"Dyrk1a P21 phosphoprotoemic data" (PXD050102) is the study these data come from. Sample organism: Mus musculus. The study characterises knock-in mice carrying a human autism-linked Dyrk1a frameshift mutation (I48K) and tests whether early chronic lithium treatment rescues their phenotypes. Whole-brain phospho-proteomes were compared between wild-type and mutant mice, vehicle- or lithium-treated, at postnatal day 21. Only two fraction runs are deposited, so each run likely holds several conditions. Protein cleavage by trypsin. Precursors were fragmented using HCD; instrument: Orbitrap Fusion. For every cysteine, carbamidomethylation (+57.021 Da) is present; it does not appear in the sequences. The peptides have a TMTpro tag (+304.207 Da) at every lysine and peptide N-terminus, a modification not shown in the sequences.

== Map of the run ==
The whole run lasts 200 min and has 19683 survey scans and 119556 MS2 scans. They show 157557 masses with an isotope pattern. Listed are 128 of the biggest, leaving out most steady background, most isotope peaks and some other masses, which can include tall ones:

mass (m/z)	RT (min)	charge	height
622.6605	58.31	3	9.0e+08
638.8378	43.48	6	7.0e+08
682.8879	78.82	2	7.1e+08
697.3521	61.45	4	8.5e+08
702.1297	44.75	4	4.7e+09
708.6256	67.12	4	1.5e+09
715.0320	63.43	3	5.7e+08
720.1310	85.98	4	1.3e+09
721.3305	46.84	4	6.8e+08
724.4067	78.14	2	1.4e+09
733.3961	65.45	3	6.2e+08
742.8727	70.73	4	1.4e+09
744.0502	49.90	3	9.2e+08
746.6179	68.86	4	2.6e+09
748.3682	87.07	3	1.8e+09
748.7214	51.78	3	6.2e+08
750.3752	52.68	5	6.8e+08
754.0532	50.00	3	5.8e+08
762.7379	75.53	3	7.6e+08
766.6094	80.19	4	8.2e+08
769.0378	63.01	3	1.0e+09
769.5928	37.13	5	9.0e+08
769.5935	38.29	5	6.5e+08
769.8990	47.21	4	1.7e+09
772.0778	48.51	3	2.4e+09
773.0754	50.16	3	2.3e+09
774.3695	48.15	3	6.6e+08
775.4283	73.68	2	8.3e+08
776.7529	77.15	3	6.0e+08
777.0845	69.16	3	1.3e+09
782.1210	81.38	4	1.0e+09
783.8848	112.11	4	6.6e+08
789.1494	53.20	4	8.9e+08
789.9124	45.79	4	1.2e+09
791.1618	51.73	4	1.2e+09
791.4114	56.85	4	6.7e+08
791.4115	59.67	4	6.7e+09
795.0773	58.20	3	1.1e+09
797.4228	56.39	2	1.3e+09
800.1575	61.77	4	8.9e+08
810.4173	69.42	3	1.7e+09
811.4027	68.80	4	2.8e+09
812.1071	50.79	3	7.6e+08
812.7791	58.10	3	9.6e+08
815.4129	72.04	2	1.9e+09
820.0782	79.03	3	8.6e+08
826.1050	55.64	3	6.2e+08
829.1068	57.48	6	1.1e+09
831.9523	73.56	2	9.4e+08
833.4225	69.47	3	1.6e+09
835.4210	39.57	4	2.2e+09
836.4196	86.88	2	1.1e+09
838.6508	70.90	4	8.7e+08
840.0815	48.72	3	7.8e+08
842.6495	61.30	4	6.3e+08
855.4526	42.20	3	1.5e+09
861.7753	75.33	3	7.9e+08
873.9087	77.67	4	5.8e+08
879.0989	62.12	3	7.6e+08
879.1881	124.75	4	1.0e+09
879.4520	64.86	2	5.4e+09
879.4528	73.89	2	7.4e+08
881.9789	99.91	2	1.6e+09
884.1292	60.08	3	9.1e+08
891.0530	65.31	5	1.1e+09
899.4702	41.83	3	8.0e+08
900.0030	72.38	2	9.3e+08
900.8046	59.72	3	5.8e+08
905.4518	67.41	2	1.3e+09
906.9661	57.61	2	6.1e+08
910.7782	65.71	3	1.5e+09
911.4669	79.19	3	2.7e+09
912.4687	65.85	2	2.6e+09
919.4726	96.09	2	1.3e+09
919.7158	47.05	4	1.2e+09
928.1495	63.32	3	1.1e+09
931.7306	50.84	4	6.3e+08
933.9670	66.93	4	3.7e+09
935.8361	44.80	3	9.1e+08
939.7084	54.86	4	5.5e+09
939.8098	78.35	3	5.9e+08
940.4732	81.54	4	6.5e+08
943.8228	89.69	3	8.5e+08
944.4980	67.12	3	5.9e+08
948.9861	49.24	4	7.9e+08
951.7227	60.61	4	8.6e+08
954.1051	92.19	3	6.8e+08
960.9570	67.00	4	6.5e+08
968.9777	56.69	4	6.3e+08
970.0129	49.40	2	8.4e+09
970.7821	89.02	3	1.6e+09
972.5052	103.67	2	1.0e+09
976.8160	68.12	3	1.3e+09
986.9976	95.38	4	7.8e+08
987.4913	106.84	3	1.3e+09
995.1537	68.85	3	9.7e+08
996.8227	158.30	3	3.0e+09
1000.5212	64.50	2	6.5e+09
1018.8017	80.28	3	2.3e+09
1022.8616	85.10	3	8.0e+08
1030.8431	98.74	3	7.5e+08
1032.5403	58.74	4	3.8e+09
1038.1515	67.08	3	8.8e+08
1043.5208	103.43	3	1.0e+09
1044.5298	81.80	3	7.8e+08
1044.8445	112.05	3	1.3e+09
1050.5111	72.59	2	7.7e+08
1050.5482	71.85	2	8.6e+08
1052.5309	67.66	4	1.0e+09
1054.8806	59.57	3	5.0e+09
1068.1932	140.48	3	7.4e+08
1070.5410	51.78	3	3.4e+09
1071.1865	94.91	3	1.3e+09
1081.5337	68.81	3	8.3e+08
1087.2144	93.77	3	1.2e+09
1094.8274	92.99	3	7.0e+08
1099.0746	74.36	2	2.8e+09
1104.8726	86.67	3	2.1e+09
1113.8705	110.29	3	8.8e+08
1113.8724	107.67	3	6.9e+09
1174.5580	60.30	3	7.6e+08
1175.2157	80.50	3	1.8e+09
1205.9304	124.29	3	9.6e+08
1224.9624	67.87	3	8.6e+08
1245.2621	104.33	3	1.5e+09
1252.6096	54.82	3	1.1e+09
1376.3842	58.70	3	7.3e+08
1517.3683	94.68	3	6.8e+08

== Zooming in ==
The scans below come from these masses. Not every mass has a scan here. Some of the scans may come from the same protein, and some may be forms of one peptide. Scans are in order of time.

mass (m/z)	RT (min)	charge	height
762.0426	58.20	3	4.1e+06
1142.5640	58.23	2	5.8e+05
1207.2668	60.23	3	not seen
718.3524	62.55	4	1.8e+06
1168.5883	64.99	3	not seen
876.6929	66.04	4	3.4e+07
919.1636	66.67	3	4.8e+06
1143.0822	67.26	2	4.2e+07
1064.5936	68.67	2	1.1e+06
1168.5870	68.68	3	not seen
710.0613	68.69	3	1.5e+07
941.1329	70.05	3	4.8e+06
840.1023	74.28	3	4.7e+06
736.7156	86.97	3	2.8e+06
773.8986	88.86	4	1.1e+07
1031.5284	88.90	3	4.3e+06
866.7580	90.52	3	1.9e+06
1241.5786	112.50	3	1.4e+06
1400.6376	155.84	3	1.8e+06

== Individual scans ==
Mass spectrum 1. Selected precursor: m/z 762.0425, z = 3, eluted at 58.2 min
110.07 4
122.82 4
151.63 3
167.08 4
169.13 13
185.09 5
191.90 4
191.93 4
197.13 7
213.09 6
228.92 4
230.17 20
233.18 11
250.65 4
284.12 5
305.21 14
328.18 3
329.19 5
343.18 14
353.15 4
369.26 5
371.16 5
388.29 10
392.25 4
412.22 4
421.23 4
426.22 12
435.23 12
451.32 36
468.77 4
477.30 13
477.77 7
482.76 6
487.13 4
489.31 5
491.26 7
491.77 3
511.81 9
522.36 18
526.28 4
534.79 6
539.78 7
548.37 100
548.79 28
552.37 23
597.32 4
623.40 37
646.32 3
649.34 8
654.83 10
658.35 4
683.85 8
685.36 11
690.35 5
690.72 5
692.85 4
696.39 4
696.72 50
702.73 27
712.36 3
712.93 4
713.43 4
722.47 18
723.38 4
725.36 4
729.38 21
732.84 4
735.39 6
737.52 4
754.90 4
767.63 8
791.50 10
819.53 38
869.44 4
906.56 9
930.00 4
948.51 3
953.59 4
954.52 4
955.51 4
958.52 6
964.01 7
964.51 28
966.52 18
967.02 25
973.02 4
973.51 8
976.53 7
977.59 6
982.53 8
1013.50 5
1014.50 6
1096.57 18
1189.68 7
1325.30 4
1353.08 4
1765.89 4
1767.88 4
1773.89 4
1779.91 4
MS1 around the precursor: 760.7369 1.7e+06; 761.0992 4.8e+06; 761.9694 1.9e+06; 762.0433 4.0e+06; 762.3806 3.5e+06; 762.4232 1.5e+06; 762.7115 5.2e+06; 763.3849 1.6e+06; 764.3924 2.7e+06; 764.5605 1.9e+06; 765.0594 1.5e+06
Peak assignments: y1 = 451.32, y2 = 552.37, y4 = 722.47, b1 = 737.52, b1²⁺ = 369.26, b3 = 953.59, b3²⁺ = 477.30, y5-H3PO4 = 791.50, b4-H3PO4²⁺ = 511.81, b6-H3PO4²⁺ = 649.34, b7-H3PO4²⁺ = 732.84, parent-H3PO4³⁺ = 729.38, tag ion = 305.21
Likeliest peptide: KTDS[Phospho]CDS[Phospho]GITK - 99%
Source protein: Voltage-gated delayed rectifier potassium channel KCNH1 (Kcnh1, Q60603) (or a close relative)

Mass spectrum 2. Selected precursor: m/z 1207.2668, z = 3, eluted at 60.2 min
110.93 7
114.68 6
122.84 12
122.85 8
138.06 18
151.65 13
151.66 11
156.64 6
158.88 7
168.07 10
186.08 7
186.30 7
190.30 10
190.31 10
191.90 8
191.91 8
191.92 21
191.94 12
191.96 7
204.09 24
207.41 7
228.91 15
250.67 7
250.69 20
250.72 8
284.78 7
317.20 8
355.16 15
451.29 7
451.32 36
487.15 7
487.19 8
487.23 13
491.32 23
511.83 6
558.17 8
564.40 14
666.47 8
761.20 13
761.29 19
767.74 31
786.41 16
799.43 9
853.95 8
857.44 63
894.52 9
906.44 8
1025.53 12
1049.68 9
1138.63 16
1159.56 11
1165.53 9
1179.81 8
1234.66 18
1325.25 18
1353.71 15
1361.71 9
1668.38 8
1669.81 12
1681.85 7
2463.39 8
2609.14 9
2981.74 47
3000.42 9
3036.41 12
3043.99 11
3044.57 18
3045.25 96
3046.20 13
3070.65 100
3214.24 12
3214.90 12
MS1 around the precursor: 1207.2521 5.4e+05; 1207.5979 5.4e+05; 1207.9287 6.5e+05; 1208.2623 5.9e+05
Peak assignments: y1 = 451.32, y2 = 564.40, y5 = 894.52, y8 = 1234.66, b4 = 786.41, b5 = 857.44, b7 = 1025.53, b8 = 1138.63, b11 = 1353.71
Likeliest peptide: HEQSAPALGGTPEQTPGQQS[Phospho]PENDNTIK - 75%; else HEQSAPALGGTPEQT[Phospho]PGQQSPENDNTIK - 10%
Source protein: UNC79 (Unc79, E5CYJ9)

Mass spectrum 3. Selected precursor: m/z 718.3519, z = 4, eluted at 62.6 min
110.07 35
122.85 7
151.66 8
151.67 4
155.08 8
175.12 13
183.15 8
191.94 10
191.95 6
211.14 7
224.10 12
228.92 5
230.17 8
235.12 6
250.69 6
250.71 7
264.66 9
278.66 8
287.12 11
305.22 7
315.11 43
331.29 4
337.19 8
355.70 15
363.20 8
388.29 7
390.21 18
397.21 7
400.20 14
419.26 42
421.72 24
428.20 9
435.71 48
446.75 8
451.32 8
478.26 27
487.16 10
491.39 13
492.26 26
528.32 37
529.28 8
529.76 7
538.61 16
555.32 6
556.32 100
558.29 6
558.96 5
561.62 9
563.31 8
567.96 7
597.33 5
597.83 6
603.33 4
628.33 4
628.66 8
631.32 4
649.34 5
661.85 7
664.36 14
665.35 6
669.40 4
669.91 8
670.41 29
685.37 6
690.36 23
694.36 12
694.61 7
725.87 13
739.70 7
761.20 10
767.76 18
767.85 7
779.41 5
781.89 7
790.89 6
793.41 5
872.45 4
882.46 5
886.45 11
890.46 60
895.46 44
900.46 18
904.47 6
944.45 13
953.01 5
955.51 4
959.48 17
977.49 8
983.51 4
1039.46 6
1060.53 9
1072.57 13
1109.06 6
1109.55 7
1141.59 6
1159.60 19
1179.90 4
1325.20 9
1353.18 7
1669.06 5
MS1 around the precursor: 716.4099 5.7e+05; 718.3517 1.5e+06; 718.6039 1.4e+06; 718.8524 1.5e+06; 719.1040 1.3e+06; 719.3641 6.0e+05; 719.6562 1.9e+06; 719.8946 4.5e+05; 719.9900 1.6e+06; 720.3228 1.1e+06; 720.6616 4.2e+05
Peak assignments: y1 = 175.12, y3 = 363.20, y5 = 563.31, y6 = 664.36, y7 = 793.41, y7²⁺ = 397.21, y8 = 890.46, y17²⁺ = 944.45, b1 = 419.26, b2 = 556.32, b2²⁺ = 278.66, b4²⁺ = 355.70, b5²⁺ = 435.71, b6 = 983.51, b6²⁺ = 492.26, b8²⁺ = 597.33, b9²⁺ = 661.85, b10²⁺ = 690.36, b12³⁺ = 538.61, y8-H2O = 872.45, y9-H3PO4 = 959.48, y9-H2O = 1039.46, y10-H3PO4 = 1072.57, y11-H3PO4 = 1159.60, y14-H3PO4²⁺ = 725.87, y17-H3PO4²⁺ = 895.46, y20-H3PO4²⁺ = 1060.53, y21-H3PO4²⁺ = 1109.06, a2 = 528.32, a6 = 955.51, PG internal = 155.08, IP-CO internal = 183.15, IP internal = 211.14, HP internal = 235.12, PGC internal = 315.11, PGCI internal = 428.20, PLEGPH internal = 631.32, imm(H) = 110.07, tag ion = 305.22, b8²⁺+i = 597.83
Likeliest peptide: NHPGCIPLEGPHSIS[Phospho]PETTVTSR - 95%
Source protein: Zinc finger and BTB domain containing 37 (Zbtb37, Q8C3U9)

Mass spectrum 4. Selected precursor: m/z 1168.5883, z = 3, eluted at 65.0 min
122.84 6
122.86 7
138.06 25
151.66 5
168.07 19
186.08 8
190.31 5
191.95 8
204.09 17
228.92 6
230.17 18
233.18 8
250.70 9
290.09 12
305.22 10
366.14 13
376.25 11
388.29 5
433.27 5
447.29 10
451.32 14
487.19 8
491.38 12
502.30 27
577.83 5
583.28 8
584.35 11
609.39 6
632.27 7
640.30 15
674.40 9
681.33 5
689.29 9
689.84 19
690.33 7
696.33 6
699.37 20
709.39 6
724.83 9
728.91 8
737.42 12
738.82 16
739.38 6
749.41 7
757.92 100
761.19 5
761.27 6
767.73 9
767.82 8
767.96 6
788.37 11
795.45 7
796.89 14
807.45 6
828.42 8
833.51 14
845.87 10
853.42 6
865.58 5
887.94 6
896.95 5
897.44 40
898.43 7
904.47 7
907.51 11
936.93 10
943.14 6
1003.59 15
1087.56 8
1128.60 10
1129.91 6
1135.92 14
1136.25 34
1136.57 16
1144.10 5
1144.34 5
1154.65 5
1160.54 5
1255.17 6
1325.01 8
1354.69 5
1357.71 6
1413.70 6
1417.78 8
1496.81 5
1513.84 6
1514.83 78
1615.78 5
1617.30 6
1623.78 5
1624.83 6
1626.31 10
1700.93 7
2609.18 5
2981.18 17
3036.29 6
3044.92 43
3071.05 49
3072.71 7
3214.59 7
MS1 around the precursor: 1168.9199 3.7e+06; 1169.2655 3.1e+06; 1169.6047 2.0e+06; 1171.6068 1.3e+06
Peak assignments: y1 = 451.32, y6 = 1003.59, y6²⁺ = 502.30, y10 = 1417.78, y10²⁺ = 709.39, y11 = 1514.83, y11²⁺ = 757.92, y12²⁺ = 807.45, y13 = 1700.93, y14²⁺ = 907.51, y21²⁺ = 1255.17, b1 = 376.25, b2 = 447.29, b3 = 584.35, b4 = 699.37, b5 = 828.42, b9²⁺ = 632.27, b10²⁺ = 689.29, b11²⁺ = 738.82, b12²⁺ = 788.37, b13²⁺ = 845.87, y11-H2O = 1496.81, y11-NH3²⁺ = 749.41, b6-H3PO4 = 897.44, b9-H3PO4²⁺ = 583.28, b10-H3PO4²⁺ = 640.30, b11-H3PO4²⁺ = 689.84, b13-H3PO4²⁺ = 796.89, b14-H3PO4²⁺ = 853.42, b15-H3PO4²⁺ = 896.95, b15-H2O²⁺ = 936.93, parent-H3PO4³⁺ = 1135.92, tag ion = 305.22, parent-H3PO4³⁺+i = 1136.25
Likeliest peptide: AAHDES[Phospho]PGNNVVDISVPPTTDGQRPNK - 99%
Source protein: Ras-related protein Rab-11B (Rab11b, P46638)

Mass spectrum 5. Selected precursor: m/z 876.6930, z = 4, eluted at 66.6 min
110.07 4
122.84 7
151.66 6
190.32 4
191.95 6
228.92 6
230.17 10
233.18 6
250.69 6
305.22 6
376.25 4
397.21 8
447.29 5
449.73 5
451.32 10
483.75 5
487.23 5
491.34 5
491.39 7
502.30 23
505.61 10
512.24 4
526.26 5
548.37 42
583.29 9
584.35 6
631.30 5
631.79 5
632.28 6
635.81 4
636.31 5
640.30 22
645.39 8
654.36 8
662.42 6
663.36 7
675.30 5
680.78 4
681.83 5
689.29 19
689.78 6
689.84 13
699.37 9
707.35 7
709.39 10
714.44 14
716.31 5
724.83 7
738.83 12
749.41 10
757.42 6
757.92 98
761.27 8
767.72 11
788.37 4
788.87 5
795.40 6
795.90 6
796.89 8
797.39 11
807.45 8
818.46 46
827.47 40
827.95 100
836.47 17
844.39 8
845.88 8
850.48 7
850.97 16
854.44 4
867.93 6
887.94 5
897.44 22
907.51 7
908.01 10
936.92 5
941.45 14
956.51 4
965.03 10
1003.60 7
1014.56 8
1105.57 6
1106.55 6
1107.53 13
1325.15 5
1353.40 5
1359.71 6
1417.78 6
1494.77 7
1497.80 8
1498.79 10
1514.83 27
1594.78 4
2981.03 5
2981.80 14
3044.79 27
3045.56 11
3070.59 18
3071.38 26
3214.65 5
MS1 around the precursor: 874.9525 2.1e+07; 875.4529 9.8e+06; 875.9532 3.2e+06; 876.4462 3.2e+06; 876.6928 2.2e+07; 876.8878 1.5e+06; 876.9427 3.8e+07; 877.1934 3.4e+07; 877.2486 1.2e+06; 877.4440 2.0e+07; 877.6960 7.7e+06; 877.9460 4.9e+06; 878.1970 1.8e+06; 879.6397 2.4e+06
Same neutral mass as scan 4, at another charge, but 2 min later. Shared peaks include scan 4's y6, y6²⁺, y10, y10²⁺, y11, y11²⁺, y12²⁺ and y14²⁺.
Peak assignments: y1 = 451.32, y3 = 662.42, y6 = 1003.60, y6²⁺ = 502.30, y10 = 1417.78, y10²⁺ = 709.39, y11 = 1514.83, y11²⁺ = 757.92, y11³⁺ = 505.61, y12²⁺ = 807.45, y13²⁺ = 850.97, y14²⁺ = 907.51, y15²⁺ = 965.03, y16²⁺ = 1014.56, b1 = 376.25, b2 = 447.29, b3 = 584.35, b4 = 699.37, b9²⁺ = 632.28, b10²⁺ = 689.29, b11²⁺ = 738.83, b12²⁺ = 788.37, b13²⁺ = 845.88, y3-NH3 = 645.39, y11-NH3 = 1497.80, y11-NH3²⁺ = 749.41, y15-NH3²⁺ = 956.51, b6-H3PO4 = 897.44, b8-H3PO4²⁺ = 526.26, b9-H3PO4²⁺ = 583.29, b10-H3PO4²⁺ = 640.30, b10-NH3²⁺ = 680.78, b11-H3PO4²⁺ = 689.84, b13-H3PO4²⁺ = 796.89, b15-H2O²⁺ = 936.92, PPTT internal = 397.21, PPTTD internal = 512.24, imm(H) = 110.07, tag ion = 305.22, b12²⁺+i = 788.87, b13-H3PO4²⁺+i = 797.39, y14²⁺+i = 908.01, y11-NH3+i = 1498.79
Likeliest peptide: AAHDES[Phospho]PGNNVVDISVPPTTDGQRPNK - 95%
Source protein: Ras-related protein Rab-11B (Rab11b, P46638)

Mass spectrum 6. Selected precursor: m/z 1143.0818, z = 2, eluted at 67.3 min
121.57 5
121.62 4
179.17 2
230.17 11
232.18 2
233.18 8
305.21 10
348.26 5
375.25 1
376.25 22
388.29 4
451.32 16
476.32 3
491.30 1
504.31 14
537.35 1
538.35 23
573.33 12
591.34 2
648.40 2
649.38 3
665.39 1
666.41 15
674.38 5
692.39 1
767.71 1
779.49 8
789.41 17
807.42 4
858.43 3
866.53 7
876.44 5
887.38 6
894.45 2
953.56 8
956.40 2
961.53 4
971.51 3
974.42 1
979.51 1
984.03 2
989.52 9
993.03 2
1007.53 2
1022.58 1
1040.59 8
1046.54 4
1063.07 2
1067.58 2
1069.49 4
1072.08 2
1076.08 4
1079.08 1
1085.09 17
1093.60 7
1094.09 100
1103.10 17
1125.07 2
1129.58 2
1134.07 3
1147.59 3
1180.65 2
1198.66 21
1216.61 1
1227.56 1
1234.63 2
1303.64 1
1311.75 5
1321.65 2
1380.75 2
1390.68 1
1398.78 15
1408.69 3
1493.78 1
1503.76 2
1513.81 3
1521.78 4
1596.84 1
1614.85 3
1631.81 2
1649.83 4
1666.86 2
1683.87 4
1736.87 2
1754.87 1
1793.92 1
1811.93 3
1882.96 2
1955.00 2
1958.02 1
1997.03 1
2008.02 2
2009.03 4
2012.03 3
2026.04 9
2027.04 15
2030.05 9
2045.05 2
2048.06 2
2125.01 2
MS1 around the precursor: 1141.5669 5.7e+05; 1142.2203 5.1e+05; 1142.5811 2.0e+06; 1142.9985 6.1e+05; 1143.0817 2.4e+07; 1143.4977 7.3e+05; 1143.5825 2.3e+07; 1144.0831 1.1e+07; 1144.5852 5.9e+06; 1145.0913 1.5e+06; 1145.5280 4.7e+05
Peak assignments: y1 = 451.32, y2 = 538.35, y3 = 666.41, y4 = 779.49, y5 = 866.53, y6 = 953.56, y7 = 1040.59, y9 = 1198.66, y10 = 1311.75, y11 = 1398.78, y12 = 1513.81, y13 = 1614.85, b1 = 376.25, b2 = 504.31, b5 = 887.38, b6 = 974.42, y3-H2O = 648.40, y3-NH3 = 649.38, y7-H2O = 1022.58, y9-H2O = 1180.65, y13-H2O = 1596.84, y14-H3PO4 = 1683.87, y15-H3PO4 = 1811.93, b3-H3PO4 = 573.33, b4-H3PO4 = 674.38, b5-H3PO4 = 789.41, b6-H3PO4 = 876.44, b6-H2O = 956.40, b7-H3PO4 = 989.52, b7-H2O = 1069.49, b8-H3PO4 = 1046.54, b9-H3PO4 = 1147.59, b9-H2O = 1227.56, b10-H3PO4 = 1234.63, b11-H3PO4 = 1321.65, b12-H3PO4 = 1408.69, b13-H3PO4 = 1521.78, b14-H3PO4 = 1649.83, b15-H3PO4 = 1736.87, a1 = 348.26, a2 = 476.32, parent-H3PO4²⁺ = 1094.09, parent-H2O²⁺ = 1134.07, tag ion = 305.21
Likeliest peptide: AQS[Phospho]TDSLGTSSSLQSK - 65%; else AQST[Phospho]DSLGTSSSLQSK - 30%
Source protein: Rab GTPase-binding effector protein 1 (Rabep1, O35551)

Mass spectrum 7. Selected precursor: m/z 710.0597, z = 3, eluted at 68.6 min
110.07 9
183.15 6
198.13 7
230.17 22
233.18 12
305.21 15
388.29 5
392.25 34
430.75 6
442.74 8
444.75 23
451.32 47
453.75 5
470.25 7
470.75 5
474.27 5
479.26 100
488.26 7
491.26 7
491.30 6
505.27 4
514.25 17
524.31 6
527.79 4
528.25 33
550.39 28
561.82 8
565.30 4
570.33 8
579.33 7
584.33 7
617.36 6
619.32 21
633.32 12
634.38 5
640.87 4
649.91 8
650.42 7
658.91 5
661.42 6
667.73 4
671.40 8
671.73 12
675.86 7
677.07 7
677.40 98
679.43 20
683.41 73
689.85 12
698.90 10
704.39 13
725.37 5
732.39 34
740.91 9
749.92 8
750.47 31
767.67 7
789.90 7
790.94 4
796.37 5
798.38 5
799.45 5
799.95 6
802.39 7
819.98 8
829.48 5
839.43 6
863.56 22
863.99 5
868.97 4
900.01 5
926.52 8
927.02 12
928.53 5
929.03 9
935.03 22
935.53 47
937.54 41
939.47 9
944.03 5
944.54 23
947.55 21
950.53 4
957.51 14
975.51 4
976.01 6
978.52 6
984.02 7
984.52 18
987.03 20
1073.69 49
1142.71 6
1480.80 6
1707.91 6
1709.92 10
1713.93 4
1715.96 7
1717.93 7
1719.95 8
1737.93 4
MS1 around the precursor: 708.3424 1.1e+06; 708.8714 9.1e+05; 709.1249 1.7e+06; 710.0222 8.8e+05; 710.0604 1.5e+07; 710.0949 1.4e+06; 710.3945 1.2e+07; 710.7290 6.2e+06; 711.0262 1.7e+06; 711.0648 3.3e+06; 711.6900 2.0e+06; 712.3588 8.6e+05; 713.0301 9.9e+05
Peak assignments: y1 = 451.32, y2 = 550.39, y3 = 679.43, y4 = 750.47, y5 = 863.56, y7 = 1073.69, y9²⁺ = 698.90, y12²⁺ = 868.97, b1 = 392.25, b3 = 617.36, b4 = 732.39, b5²⁺ = 444.75, b6²⁺ = 528.25, b8²⁺ = 633.32, b9²⁺ = 689.85, b10²⁺ = 725.37, b11²⁺ = 789.90, b12²⁺ = 839.43, y3-H2O = 661.42, y8-H3PO4 = 1142.71, y9-H3PO4²⁺ = 649.91, y12-H3PO4²⁺ = 819.98, b6-H3PO4 = 957.51, b6-H3PO4²⁺ = 479.26, b7-H3PO4²⁺ = 527.79, b8-H3PO4²⁺ = 584.33, b9-H3PO4²⁺ = 640.87, b11-H3PO4 = 1480.80, b11-H3PO4²⁺ = 740.91, parent-H3PO4³⁺ = 677.40, parent-NH3³⁺ = 704.39, PILAE internal = 524.31, tag ion = 305.21
Likeliest peptide: SPQDRS[Phospho]PILAEVK - 99%
Source protein: Voltage-gated delayed rectifier potassium channel KCNH1 (Kcnh1, Q60603)

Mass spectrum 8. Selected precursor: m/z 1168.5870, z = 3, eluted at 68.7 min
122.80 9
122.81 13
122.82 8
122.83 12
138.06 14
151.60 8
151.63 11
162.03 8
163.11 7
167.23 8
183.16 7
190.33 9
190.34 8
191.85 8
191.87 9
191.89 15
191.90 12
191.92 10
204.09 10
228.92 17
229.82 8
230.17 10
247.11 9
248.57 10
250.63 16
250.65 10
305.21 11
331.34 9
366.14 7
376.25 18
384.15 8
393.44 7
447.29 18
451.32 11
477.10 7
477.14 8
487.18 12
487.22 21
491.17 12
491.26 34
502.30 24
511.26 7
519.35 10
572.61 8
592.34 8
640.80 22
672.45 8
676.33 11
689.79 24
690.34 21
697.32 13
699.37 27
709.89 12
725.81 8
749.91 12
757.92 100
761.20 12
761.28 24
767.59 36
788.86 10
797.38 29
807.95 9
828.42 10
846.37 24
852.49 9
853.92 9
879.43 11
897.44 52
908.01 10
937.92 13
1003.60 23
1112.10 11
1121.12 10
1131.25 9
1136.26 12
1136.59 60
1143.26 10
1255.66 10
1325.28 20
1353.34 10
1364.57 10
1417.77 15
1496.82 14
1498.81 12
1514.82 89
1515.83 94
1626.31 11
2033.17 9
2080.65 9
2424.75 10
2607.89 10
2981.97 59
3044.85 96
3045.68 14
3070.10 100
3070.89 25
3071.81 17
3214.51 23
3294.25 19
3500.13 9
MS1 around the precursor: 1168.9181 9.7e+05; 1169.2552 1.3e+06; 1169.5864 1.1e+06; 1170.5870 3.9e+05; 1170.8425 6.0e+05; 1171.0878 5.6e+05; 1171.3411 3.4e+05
The same neutral mass as scan 5, in a different charge state, but 2 min later. Recurring here: that scan's b2, b4, y1, y6, y6²⁺, y10, y11 and y11²⁺.
Peak assignments: y1 = 451.32, y6 = 1003.60, y6²⁺ = 502.30, y10 = 1417.77, y11 = 1514.82, y11²⁺ = 757.92, y18²⁺ = 1121.12, b1 = 376.25, b2 = 447.29, b4 = 699.37, b5 = 828.42, y11-H2O = 1496.82, y18-H2O²⁺ = 1112.10, b6-H3PO4 = 897.44, tag ion = 305.21, y11+i = 1515.83
Likeliest peptide: AAHDES[Phospho]PGNNVVDISVPPTTDGQRPNK - 90%
Source protein: Ras-related protein Rab-11B (Rab11b, P46638)

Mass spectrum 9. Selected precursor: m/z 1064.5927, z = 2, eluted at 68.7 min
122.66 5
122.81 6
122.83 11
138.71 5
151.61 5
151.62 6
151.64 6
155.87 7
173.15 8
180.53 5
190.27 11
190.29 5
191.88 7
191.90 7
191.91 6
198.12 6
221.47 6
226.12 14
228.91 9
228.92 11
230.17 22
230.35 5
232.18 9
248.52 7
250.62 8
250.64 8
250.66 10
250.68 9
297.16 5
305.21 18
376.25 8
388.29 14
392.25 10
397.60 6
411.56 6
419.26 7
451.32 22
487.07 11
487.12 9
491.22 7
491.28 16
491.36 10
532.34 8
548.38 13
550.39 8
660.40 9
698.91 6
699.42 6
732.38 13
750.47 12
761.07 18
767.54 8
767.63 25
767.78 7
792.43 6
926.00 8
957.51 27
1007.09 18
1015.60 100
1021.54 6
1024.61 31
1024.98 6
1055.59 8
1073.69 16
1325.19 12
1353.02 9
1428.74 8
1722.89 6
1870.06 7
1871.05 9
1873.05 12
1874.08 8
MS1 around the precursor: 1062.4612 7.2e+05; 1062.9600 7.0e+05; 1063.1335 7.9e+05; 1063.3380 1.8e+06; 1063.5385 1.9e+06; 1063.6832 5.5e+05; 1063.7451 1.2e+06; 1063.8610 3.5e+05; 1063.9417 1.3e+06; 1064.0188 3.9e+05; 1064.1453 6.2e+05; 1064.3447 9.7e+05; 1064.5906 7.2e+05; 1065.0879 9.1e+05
The same neutral mass as scan 7, at another charge and at about the same time. Shared peaks include that scan's b1, b4, y1, y2, y4, y7 and y9²⁺.
Peak assignments: y1 = 451.32, y2 = 550.39, y4 = 750.47, y7 = 1073.69, y9²⁺ = 698.91, b1 = 392.25, b4 = 732.38, b6-H3PO4 = 957.51, parent-H3PO4²⁺ = 1015.60, parent-H2O²⁺ = 1055.59, tag ion = 305.21
Likeliest peptide: SPQDRS[Phospho]PILAEVK - 99%
Source protein: Voltage-gated delayed rectifier potassium channel KCNH1 (Kcnh1, Q60603)

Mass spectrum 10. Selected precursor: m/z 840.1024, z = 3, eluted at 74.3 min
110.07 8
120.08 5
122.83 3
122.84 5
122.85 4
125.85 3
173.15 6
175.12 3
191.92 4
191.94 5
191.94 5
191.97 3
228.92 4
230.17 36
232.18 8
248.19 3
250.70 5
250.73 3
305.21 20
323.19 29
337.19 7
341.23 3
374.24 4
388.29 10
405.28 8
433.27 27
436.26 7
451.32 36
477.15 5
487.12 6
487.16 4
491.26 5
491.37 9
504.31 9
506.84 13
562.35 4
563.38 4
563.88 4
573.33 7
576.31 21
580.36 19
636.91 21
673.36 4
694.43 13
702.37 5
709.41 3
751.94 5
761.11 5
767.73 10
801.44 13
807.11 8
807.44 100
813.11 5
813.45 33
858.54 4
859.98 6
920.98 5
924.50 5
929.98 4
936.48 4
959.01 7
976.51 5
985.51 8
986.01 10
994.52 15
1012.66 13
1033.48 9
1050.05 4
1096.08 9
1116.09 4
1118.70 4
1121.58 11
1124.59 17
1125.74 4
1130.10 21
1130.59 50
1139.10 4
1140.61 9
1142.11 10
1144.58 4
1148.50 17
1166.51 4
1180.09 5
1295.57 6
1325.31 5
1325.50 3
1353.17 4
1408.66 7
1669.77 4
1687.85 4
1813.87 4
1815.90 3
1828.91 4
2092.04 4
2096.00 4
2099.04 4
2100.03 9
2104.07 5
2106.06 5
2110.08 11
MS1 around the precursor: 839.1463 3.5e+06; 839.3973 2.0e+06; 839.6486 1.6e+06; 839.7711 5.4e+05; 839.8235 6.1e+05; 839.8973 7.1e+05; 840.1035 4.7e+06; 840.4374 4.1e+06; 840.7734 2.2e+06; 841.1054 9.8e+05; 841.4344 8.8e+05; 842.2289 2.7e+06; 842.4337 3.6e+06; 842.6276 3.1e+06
Peak assignments: y1 = 451.32, y2 = 580.36, y3 = 1012.66, y3²⁺ = 506.84, y4 = 1125.74, y4²⁺ = 563.38, y5²⁺ = 636.91, y6²⁺ = 694.43, y7²⁺ = 751.94, y9²⁺ = 859.98, y10²⁺ = 924.50, b1 = 433.27, b2 = 504.31, y2-H2O = 562.35, y11-H3PO4²⁺ = 959.01, y12-H3PO4²⁺ = 994.52, b3-H3PO4 = 573.33, b4-H3PO4 = 702.37, b7-H3PO4 = 1033.48, b8-H3PO4 = 1148.50, b9-H3PO4 = 1295.57, b10-H3PO4 = 1408.66, b11-H3PO4²⁺ = 920.98, b12-H3PO4²⁺ = 985.51, a1 = 405.28, parent-H3PO4³⁺ = 807.44, imm(F) = 120.08, tag ion = 305.21, y4²⁺+i = 563.88, b12-H3PO4²⁺+i = 986.01
Likeliest peptide: QAS[Phospho]ESEDDFIKEK - 99%
Source protein: Ubinuclein-1 (Ubn1, Q4G0F8)

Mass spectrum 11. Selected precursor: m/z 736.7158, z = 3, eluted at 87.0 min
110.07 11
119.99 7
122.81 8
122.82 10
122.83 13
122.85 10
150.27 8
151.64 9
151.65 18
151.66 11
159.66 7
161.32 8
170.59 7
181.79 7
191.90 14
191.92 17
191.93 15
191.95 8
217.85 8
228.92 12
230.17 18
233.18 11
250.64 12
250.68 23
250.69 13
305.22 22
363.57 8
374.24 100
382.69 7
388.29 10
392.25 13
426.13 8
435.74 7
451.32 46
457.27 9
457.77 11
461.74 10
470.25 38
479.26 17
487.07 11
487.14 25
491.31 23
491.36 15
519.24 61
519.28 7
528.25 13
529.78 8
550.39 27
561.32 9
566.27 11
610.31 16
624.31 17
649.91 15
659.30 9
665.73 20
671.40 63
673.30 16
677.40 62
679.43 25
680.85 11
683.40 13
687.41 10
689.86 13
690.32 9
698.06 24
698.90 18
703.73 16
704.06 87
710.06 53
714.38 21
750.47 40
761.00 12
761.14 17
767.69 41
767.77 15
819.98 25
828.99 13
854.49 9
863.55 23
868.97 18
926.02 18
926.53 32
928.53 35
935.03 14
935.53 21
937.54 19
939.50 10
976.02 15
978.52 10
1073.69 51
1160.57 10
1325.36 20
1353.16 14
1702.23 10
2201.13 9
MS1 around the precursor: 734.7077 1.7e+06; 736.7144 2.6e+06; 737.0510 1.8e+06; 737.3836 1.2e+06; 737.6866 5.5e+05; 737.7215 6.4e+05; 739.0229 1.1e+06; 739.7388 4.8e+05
Against scan 9, the neutral mass is about 79.95 Da heavier. The peaks in common include scan 9's y1, y2, y4, y7 and y9²⁺.
Peak assignments: y1 = 451.32, y2 = 550.39, y3 = 679.43, y4 = 750.47, y5 = 863.55, y7 = 1073.69, y9²⁺ = 698.90, y12²⁺ = 868.97, b8²⁺ = 673.30, y9-H3PO4²⁺ = 649.91, y12-H3PO4²⁺ = 819.98, b4-H3PO4 = 714.38, b5-H3PO4²⁺ = 435.74, b6-H3PO4²⁺ = 519.24, b8-H3PO4²⁺ = 624.31, b9-H3PO4²⁺ = 680.85, parent-H3PO4³⁺ = 704.06, tag ion = 305.22
Likeliest peptide: S[Phospho]PQDRS[Phospho]PILAEVK - 99%
Source protein: Voltage-gated delayed rectifier potassium channel KCNH1 (Kcnh1, Q60603)

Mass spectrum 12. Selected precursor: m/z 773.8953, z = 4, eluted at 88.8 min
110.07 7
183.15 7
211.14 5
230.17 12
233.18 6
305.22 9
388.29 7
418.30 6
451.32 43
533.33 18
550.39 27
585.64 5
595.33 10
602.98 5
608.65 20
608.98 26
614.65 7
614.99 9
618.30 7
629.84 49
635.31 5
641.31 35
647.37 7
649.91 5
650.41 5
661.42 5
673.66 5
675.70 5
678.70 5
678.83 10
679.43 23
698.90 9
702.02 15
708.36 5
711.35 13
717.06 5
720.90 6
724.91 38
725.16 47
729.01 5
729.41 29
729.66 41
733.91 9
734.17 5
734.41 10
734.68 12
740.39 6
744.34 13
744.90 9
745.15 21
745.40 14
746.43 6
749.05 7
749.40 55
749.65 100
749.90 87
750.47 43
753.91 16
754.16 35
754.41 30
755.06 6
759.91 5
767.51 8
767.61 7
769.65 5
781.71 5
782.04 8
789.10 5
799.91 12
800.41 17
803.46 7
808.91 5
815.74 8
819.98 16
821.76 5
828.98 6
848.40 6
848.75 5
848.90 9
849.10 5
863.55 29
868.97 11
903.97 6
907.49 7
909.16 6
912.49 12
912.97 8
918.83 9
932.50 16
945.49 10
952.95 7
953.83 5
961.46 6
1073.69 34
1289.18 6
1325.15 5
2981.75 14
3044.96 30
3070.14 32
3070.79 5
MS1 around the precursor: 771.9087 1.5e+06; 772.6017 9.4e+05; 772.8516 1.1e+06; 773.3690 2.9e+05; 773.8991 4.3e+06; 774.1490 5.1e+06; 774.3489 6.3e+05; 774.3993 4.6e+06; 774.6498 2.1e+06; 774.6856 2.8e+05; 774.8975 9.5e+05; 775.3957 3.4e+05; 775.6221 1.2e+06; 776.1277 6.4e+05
Compared with scan 11, the neutral mass is about 884.43 Da heavier. Shared peaks include that scan's y1, y2, y3, y4, y5, y7, y9²⁺ and y12²⁺.
Peak assignments: y1 = 451.32, y2 = 550.39, y3 = 679.43, y4 = 750.47, y5 = 863.55, y7 = 1073.69, y9²⁺ = 698.90, y12²⁺ = 868.97, y13³⁺ = 635.31, b1 = 418.30, b2 = 533.33, b3 = 647.37, b4 = 746.43, b5 = 803.46, b6 = 932.50, b8²⁺ = 595.33, b9²⁺ = 678.83, b12²⁺ = 848.90, b13³⁺ = 618.30, b17³⁺ = 781.71, b19³⁺ = 848.40, y3-H2O = 661.42, y9-H3PO4²⁺ = 649.91, y12-H3PO4²⁺ = 819.98, b4-NH3 = 729.41, b9-H3PO4²⁺ = 629.84, b12-H3PO4²⁺ = 799.91, b14-H3PO4²⁺ = 961.46, parent-H3PO4⁴⁺ = 749.40, parent-NH3⁴⁺ = 769.65, tag ion = 305.22, y9-H3PO4²⁺+i = 650.41, parent-H3PO4⁴⁺+i = 749.65, parent-H3PO4⁴⁺+2i = 749.90, b17³⁺+i = 782.04, b12-H3PO4²⁺+i = 800.41
Likeliest peptide: LDNVGETRS[Phospho]PQDRS[Phospho]PILAEVK - 98%
Source protein: Voltage-gated delayed rectifier potassium channel KCNH1 (Kcnh1, Q60603)

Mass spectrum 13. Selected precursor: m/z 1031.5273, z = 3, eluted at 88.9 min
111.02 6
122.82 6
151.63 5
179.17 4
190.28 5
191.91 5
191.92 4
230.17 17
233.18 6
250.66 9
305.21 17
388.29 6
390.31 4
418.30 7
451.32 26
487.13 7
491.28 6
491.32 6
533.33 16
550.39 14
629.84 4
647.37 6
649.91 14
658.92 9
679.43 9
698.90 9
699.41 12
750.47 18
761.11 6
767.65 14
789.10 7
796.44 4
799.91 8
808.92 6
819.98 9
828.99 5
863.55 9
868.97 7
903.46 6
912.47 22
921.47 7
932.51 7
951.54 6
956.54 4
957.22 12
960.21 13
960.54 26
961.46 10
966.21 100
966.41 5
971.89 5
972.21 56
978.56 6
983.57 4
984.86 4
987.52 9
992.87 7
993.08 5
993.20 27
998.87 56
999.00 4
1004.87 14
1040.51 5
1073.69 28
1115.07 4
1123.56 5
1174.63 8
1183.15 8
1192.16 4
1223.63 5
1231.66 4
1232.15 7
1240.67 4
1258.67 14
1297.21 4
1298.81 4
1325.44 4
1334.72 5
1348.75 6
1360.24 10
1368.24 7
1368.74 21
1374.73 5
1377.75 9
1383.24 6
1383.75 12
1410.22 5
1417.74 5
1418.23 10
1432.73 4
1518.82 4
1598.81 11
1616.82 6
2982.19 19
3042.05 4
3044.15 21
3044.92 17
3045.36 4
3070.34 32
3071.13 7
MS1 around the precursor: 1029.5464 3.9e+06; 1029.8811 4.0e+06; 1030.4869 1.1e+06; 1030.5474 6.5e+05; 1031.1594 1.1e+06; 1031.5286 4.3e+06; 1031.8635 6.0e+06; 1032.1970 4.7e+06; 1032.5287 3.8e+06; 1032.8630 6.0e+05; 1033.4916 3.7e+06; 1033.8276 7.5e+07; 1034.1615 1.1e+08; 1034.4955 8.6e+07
The same neutral mass as scan 12, at another charge and at about the same time. The peaks in common include that scan's y1, y2, y3, y4, y5, y7, y9²⁺ and y12²⁺.
Peak assignments: y1 = 451.32, y2 = 550.39, y3 = 679.43, y4 = 750.47, y5 = 863.55, y7 = 1073.69, y9²⁺ = 698.90, y12²⁺ = 868.97, b1 = 418.30, b2 = 533.33, b3 = 647.37, b6 = 932.51, y9-H3PO4 = 1298.81, y9-H3PO4²⁺ = 649.91, y12-H3PO4²⁺ = 819.98, y18-H3PO4²⁺ = 1174.63, b9-H3PO4 = 1258.67, b9-H3PO4²⁺ = 629.84, b12-H3PO4 = 1598.81, b12-H3PO4²⁺ = 799.91, b14-H3PO4²⁺ = 961.46, a1 = 390.31, parent-H3PO4³⁺ = 998.87, tag ion = 305.21, y9²⁺+i = 699.41
Likeliest peptide: LDNVGETRS[Phospho]PQDRS[Phospho]PILAEVK - 95%
Source protein: Voltage-gated delayed rectifier potassium channel KCNH1 (Kcnh1, Q60603)

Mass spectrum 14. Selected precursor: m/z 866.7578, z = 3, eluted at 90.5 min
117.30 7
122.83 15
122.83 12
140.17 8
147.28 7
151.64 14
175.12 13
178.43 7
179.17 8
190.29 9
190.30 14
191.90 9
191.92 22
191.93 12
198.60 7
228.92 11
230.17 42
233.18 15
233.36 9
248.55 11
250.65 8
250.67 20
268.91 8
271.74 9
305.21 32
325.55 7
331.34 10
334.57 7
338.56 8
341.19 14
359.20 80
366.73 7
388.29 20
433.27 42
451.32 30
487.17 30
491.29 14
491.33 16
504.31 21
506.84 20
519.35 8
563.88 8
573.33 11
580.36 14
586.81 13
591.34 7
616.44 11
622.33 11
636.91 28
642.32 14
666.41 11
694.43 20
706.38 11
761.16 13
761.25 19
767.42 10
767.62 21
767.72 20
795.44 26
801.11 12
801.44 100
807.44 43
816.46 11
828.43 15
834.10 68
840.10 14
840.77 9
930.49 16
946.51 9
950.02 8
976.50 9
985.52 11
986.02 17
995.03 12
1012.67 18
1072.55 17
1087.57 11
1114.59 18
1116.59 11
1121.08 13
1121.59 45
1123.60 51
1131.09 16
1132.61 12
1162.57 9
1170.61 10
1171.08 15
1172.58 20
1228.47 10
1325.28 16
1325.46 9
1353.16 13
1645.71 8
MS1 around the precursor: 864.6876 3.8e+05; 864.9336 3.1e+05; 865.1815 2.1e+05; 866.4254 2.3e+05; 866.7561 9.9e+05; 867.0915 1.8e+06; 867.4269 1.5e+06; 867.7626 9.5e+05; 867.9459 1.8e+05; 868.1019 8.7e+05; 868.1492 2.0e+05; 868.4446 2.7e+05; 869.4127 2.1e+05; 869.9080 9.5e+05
Relative to scan 10, this peptide measures about 79.97 Da heavier. The peaks in common include that scan's b1, b2, y1, y2, y3, y3²⁺, y5²⁺ and y6²⁺.
Peak assignments: y1 = 451.32, y2 = 580.36, y3 = 1012.67, y3²⁺ = 506.84, y5²⁺ = 636.91, y6²⁺ = 694.43, y8²⁺ = 816.46, b1 = 433.27, b2 = 504.31, b3-H3PO4 = 573.33, b8-H3PO4 = 1228.47, parent-H3PO4³⁺ = 834.10, tag ion = 305.21
Likeliest peptide: QAS[Phospho]ES[Phospho]EDDFIKEK - 99%
Source protein: Ubinuclein-1 (Ubn1, Q4G0F8)

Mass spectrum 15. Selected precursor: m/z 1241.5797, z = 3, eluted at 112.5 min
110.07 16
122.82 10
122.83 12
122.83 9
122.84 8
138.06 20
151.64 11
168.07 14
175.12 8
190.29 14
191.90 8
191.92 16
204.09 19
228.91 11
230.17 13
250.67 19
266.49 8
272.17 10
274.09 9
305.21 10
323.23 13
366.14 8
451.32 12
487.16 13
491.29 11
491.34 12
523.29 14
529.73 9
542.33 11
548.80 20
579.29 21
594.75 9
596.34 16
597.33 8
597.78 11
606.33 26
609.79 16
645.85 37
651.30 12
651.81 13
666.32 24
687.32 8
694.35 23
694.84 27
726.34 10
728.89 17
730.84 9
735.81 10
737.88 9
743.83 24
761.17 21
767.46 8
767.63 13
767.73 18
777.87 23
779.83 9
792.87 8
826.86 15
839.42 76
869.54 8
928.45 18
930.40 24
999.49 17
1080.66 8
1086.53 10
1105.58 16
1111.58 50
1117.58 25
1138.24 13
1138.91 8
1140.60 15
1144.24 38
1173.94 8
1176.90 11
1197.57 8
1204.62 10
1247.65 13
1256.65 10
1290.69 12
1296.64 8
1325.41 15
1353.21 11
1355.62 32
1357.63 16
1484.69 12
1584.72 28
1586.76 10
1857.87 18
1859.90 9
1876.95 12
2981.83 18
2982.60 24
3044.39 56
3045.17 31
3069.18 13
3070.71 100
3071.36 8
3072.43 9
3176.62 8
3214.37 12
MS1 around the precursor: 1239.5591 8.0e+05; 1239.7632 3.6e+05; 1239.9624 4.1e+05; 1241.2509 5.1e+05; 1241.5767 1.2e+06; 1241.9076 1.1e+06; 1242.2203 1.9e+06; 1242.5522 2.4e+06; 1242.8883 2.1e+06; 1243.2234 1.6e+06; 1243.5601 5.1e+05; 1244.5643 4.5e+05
Peak assignments: y1 = 175.12, y5 = 579.29, y6 = 666.32, y8 = 928.45, y9 = 999.49, y10 = 1086.53, b2 = 523.29, b5 = 930.40, y13-CH4SO = 1355.62, y15-CH4SO = 1584.72, y18-CH4SO = 1857.87, b3-H3PO4 = 606.33, tag ion = 305.21
Likeliest peptide: AM[Oxidation]T[Phospho]PEQEETASLLSSVTQGM[Oxidation]ESAYVSPSGYR - 90%
Source protein: Rab GTPase-binding effector protein 1 (Rabep1, O35551)

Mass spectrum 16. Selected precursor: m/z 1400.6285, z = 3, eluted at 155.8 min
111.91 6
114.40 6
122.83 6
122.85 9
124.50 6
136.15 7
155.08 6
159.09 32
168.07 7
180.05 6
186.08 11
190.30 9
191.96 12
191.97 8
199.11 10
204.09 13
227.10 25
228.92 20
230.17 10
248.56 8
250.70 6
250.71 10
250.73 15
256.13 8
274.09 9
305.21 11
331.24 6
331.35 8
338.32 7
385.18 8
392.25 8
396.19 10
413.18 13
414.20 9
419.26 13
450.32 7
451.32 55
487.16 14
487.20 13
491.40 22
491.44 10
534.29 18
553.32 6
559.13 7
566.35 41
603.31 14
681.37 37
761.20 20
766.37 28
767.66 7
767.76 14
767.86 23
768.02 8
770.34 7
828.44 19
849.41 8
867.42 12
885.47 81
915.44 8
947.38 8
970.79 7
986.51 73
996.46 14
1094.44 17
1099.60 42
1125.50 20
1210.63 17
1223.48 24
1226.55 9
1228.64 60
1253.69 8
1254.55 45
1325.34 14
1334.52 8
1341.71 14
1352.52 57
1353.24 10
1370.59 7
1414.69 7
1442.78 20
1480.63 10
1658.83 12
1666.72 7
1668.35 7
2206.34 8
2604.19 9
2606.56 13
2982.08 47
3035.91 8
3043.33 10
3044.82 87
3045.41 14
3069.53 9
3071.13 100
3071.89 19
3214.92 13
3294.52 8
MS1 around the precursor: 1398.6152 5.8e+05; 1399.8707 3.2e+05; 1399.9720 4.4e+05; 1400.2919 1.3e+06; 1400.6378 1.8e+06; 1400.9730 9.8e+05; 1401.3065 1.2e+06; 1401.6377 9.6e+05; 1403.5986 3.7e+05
Peak assignments: y1 = 451.32, y2 = 566.35, y3 = 681.37, y4 = 828.44, y5 = 885.47, y6 = 986.51, y7 = 1099.60, y8 = 1228.64, y9 = 1341.71, y10 = 1442.78, y12 = 1658.83, b1 = 419.26, b2 = 534.29, b6 = 1094.44, b7 = 1223.48, b8 = 1352.52, y8-H2O = 1210.63, y23-H2O²⁺ = 1414.69, b3-H3PO4 = 603.31, b4-H3PO4 = 766.37, b5-H3PO4 = 867.42, b5-H2O = 947.38, b6-H3PO4 = 996.46, b7-H3PO4 = 1125.50, b8-H3PO4 = 1254.55, b10-H3PO4 = 1480.63, b11-H3PO4 = 1666.72, GP internal = 155.08, PT internal = 199.11, EP internal = 227.10, GPT internal = 256.13, PEW internal = 413.18, PTSQ internal = 414.20, imm(W) = 159.09, tag ion = 305.21
Likeliest peptide: NDS[Phospho]YTEEEPEWFSAGPTSQSETIELTGFDDK selected as M+2 - 85%; else NDS[Phospho]YTEEEPEWFSAGPTSQ[Deamidated]SETIELTGFDDK selected as M+1 - 15%
Source protein: Eukaryotic translation initiation factor 4E transporter (Eif4enif1, Q9EST3)

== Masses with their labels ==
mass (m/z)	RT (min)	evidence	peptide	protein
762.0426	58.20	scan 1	KTDS[Phospho]CDS[Phospho]GITK	Kcnh1 (or a close relative)
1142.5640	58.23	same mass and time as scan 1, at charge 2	KTDS[Phospho]CDS[Phospho]GITK	Kcnh1 (or a close relative)
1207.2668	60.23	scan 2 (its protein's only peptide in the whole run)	HEQSAPALGGTPEQTPGQQS[Phospho]PENDNTIK (site uncertain)	Unc79 (rests on one peptide)
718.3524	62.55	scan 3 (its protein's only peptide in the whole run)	NHPGCIPLEGPHSIS[Phospho]PETTVTSR	Zbtb37 (rests on one peptide)
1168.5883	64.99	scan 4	AAHDES[Phospho]PGNNVVDISVPPTTDGQRPNK	Rab11b
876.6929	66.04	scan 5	AAHDES[Phospho]PGNNVVDISVPPTTDGQRPNK	Rab11b
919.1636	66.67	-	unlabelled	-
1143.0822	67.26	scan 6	AQS[Phospho]TDSLGTSSSLQSK (site uncertain)	Rabep1
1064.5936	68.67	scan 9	SPQDRS[Phospho]PILAEVK	Kcnh1
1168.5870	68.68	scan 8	AAHDES[Phospho]PGNNVVDISVPPTTDGQRPNK	Rab11b
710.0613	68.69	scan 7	SPQDRS[Phospho]PILAEVK	Kcnh1
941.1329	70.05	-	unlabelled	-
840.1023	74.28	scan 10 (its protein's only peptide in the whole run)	QAS[Phospho]ESEDDFIKEK	Ubn1 (rests on one peptide)
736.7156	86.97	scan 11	S[Phospho]PQDRS[Phospho]PILAEVK	Kcnh1
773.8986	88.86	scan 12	LDNVGETRS[Phospho]PQDRS[Phospho]PILAEVK	Kcnh1
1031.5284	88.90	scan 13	LDNVGETRS[Phospho]PQDRS[Phospho]PILAEVK	Kcnh1
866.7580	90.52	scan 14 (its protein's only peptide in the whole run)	QAS[Phospho]ES[Phospho]EDDFIKEK	Ubn1 (rests on one peptide)
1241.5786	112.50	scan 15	AM[Oxidation]T[Phospho]PEQEETASLLSSVTQGM[Oxidation]ESAYVSPSGYR	Rabep1
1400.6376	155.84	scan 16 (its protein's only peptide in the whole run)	NDS[Phospho]YTEEEPEWFSAGPTSQSETIELTGFDDK selected as M+2	Eif4enif1 (rests on one peptide)

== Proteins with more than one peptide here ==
- Scans 1, 7, 9, 11, 12 and 13: 3 peptides of Voltage-gated delayed rectifier potassium channel KCNH1 (Kcnh1, Q60603). These scans cover residues 876-886 and 891-911 of its 989 residues. 1 of the peptides could also come from a close relative.
- Scans 6 and 15: 2 peptides of Rab GTPase-binding effector protein 1 (Rabep1, O35551). These scans cover residues 405-420 and 478-508 of its 862 residues.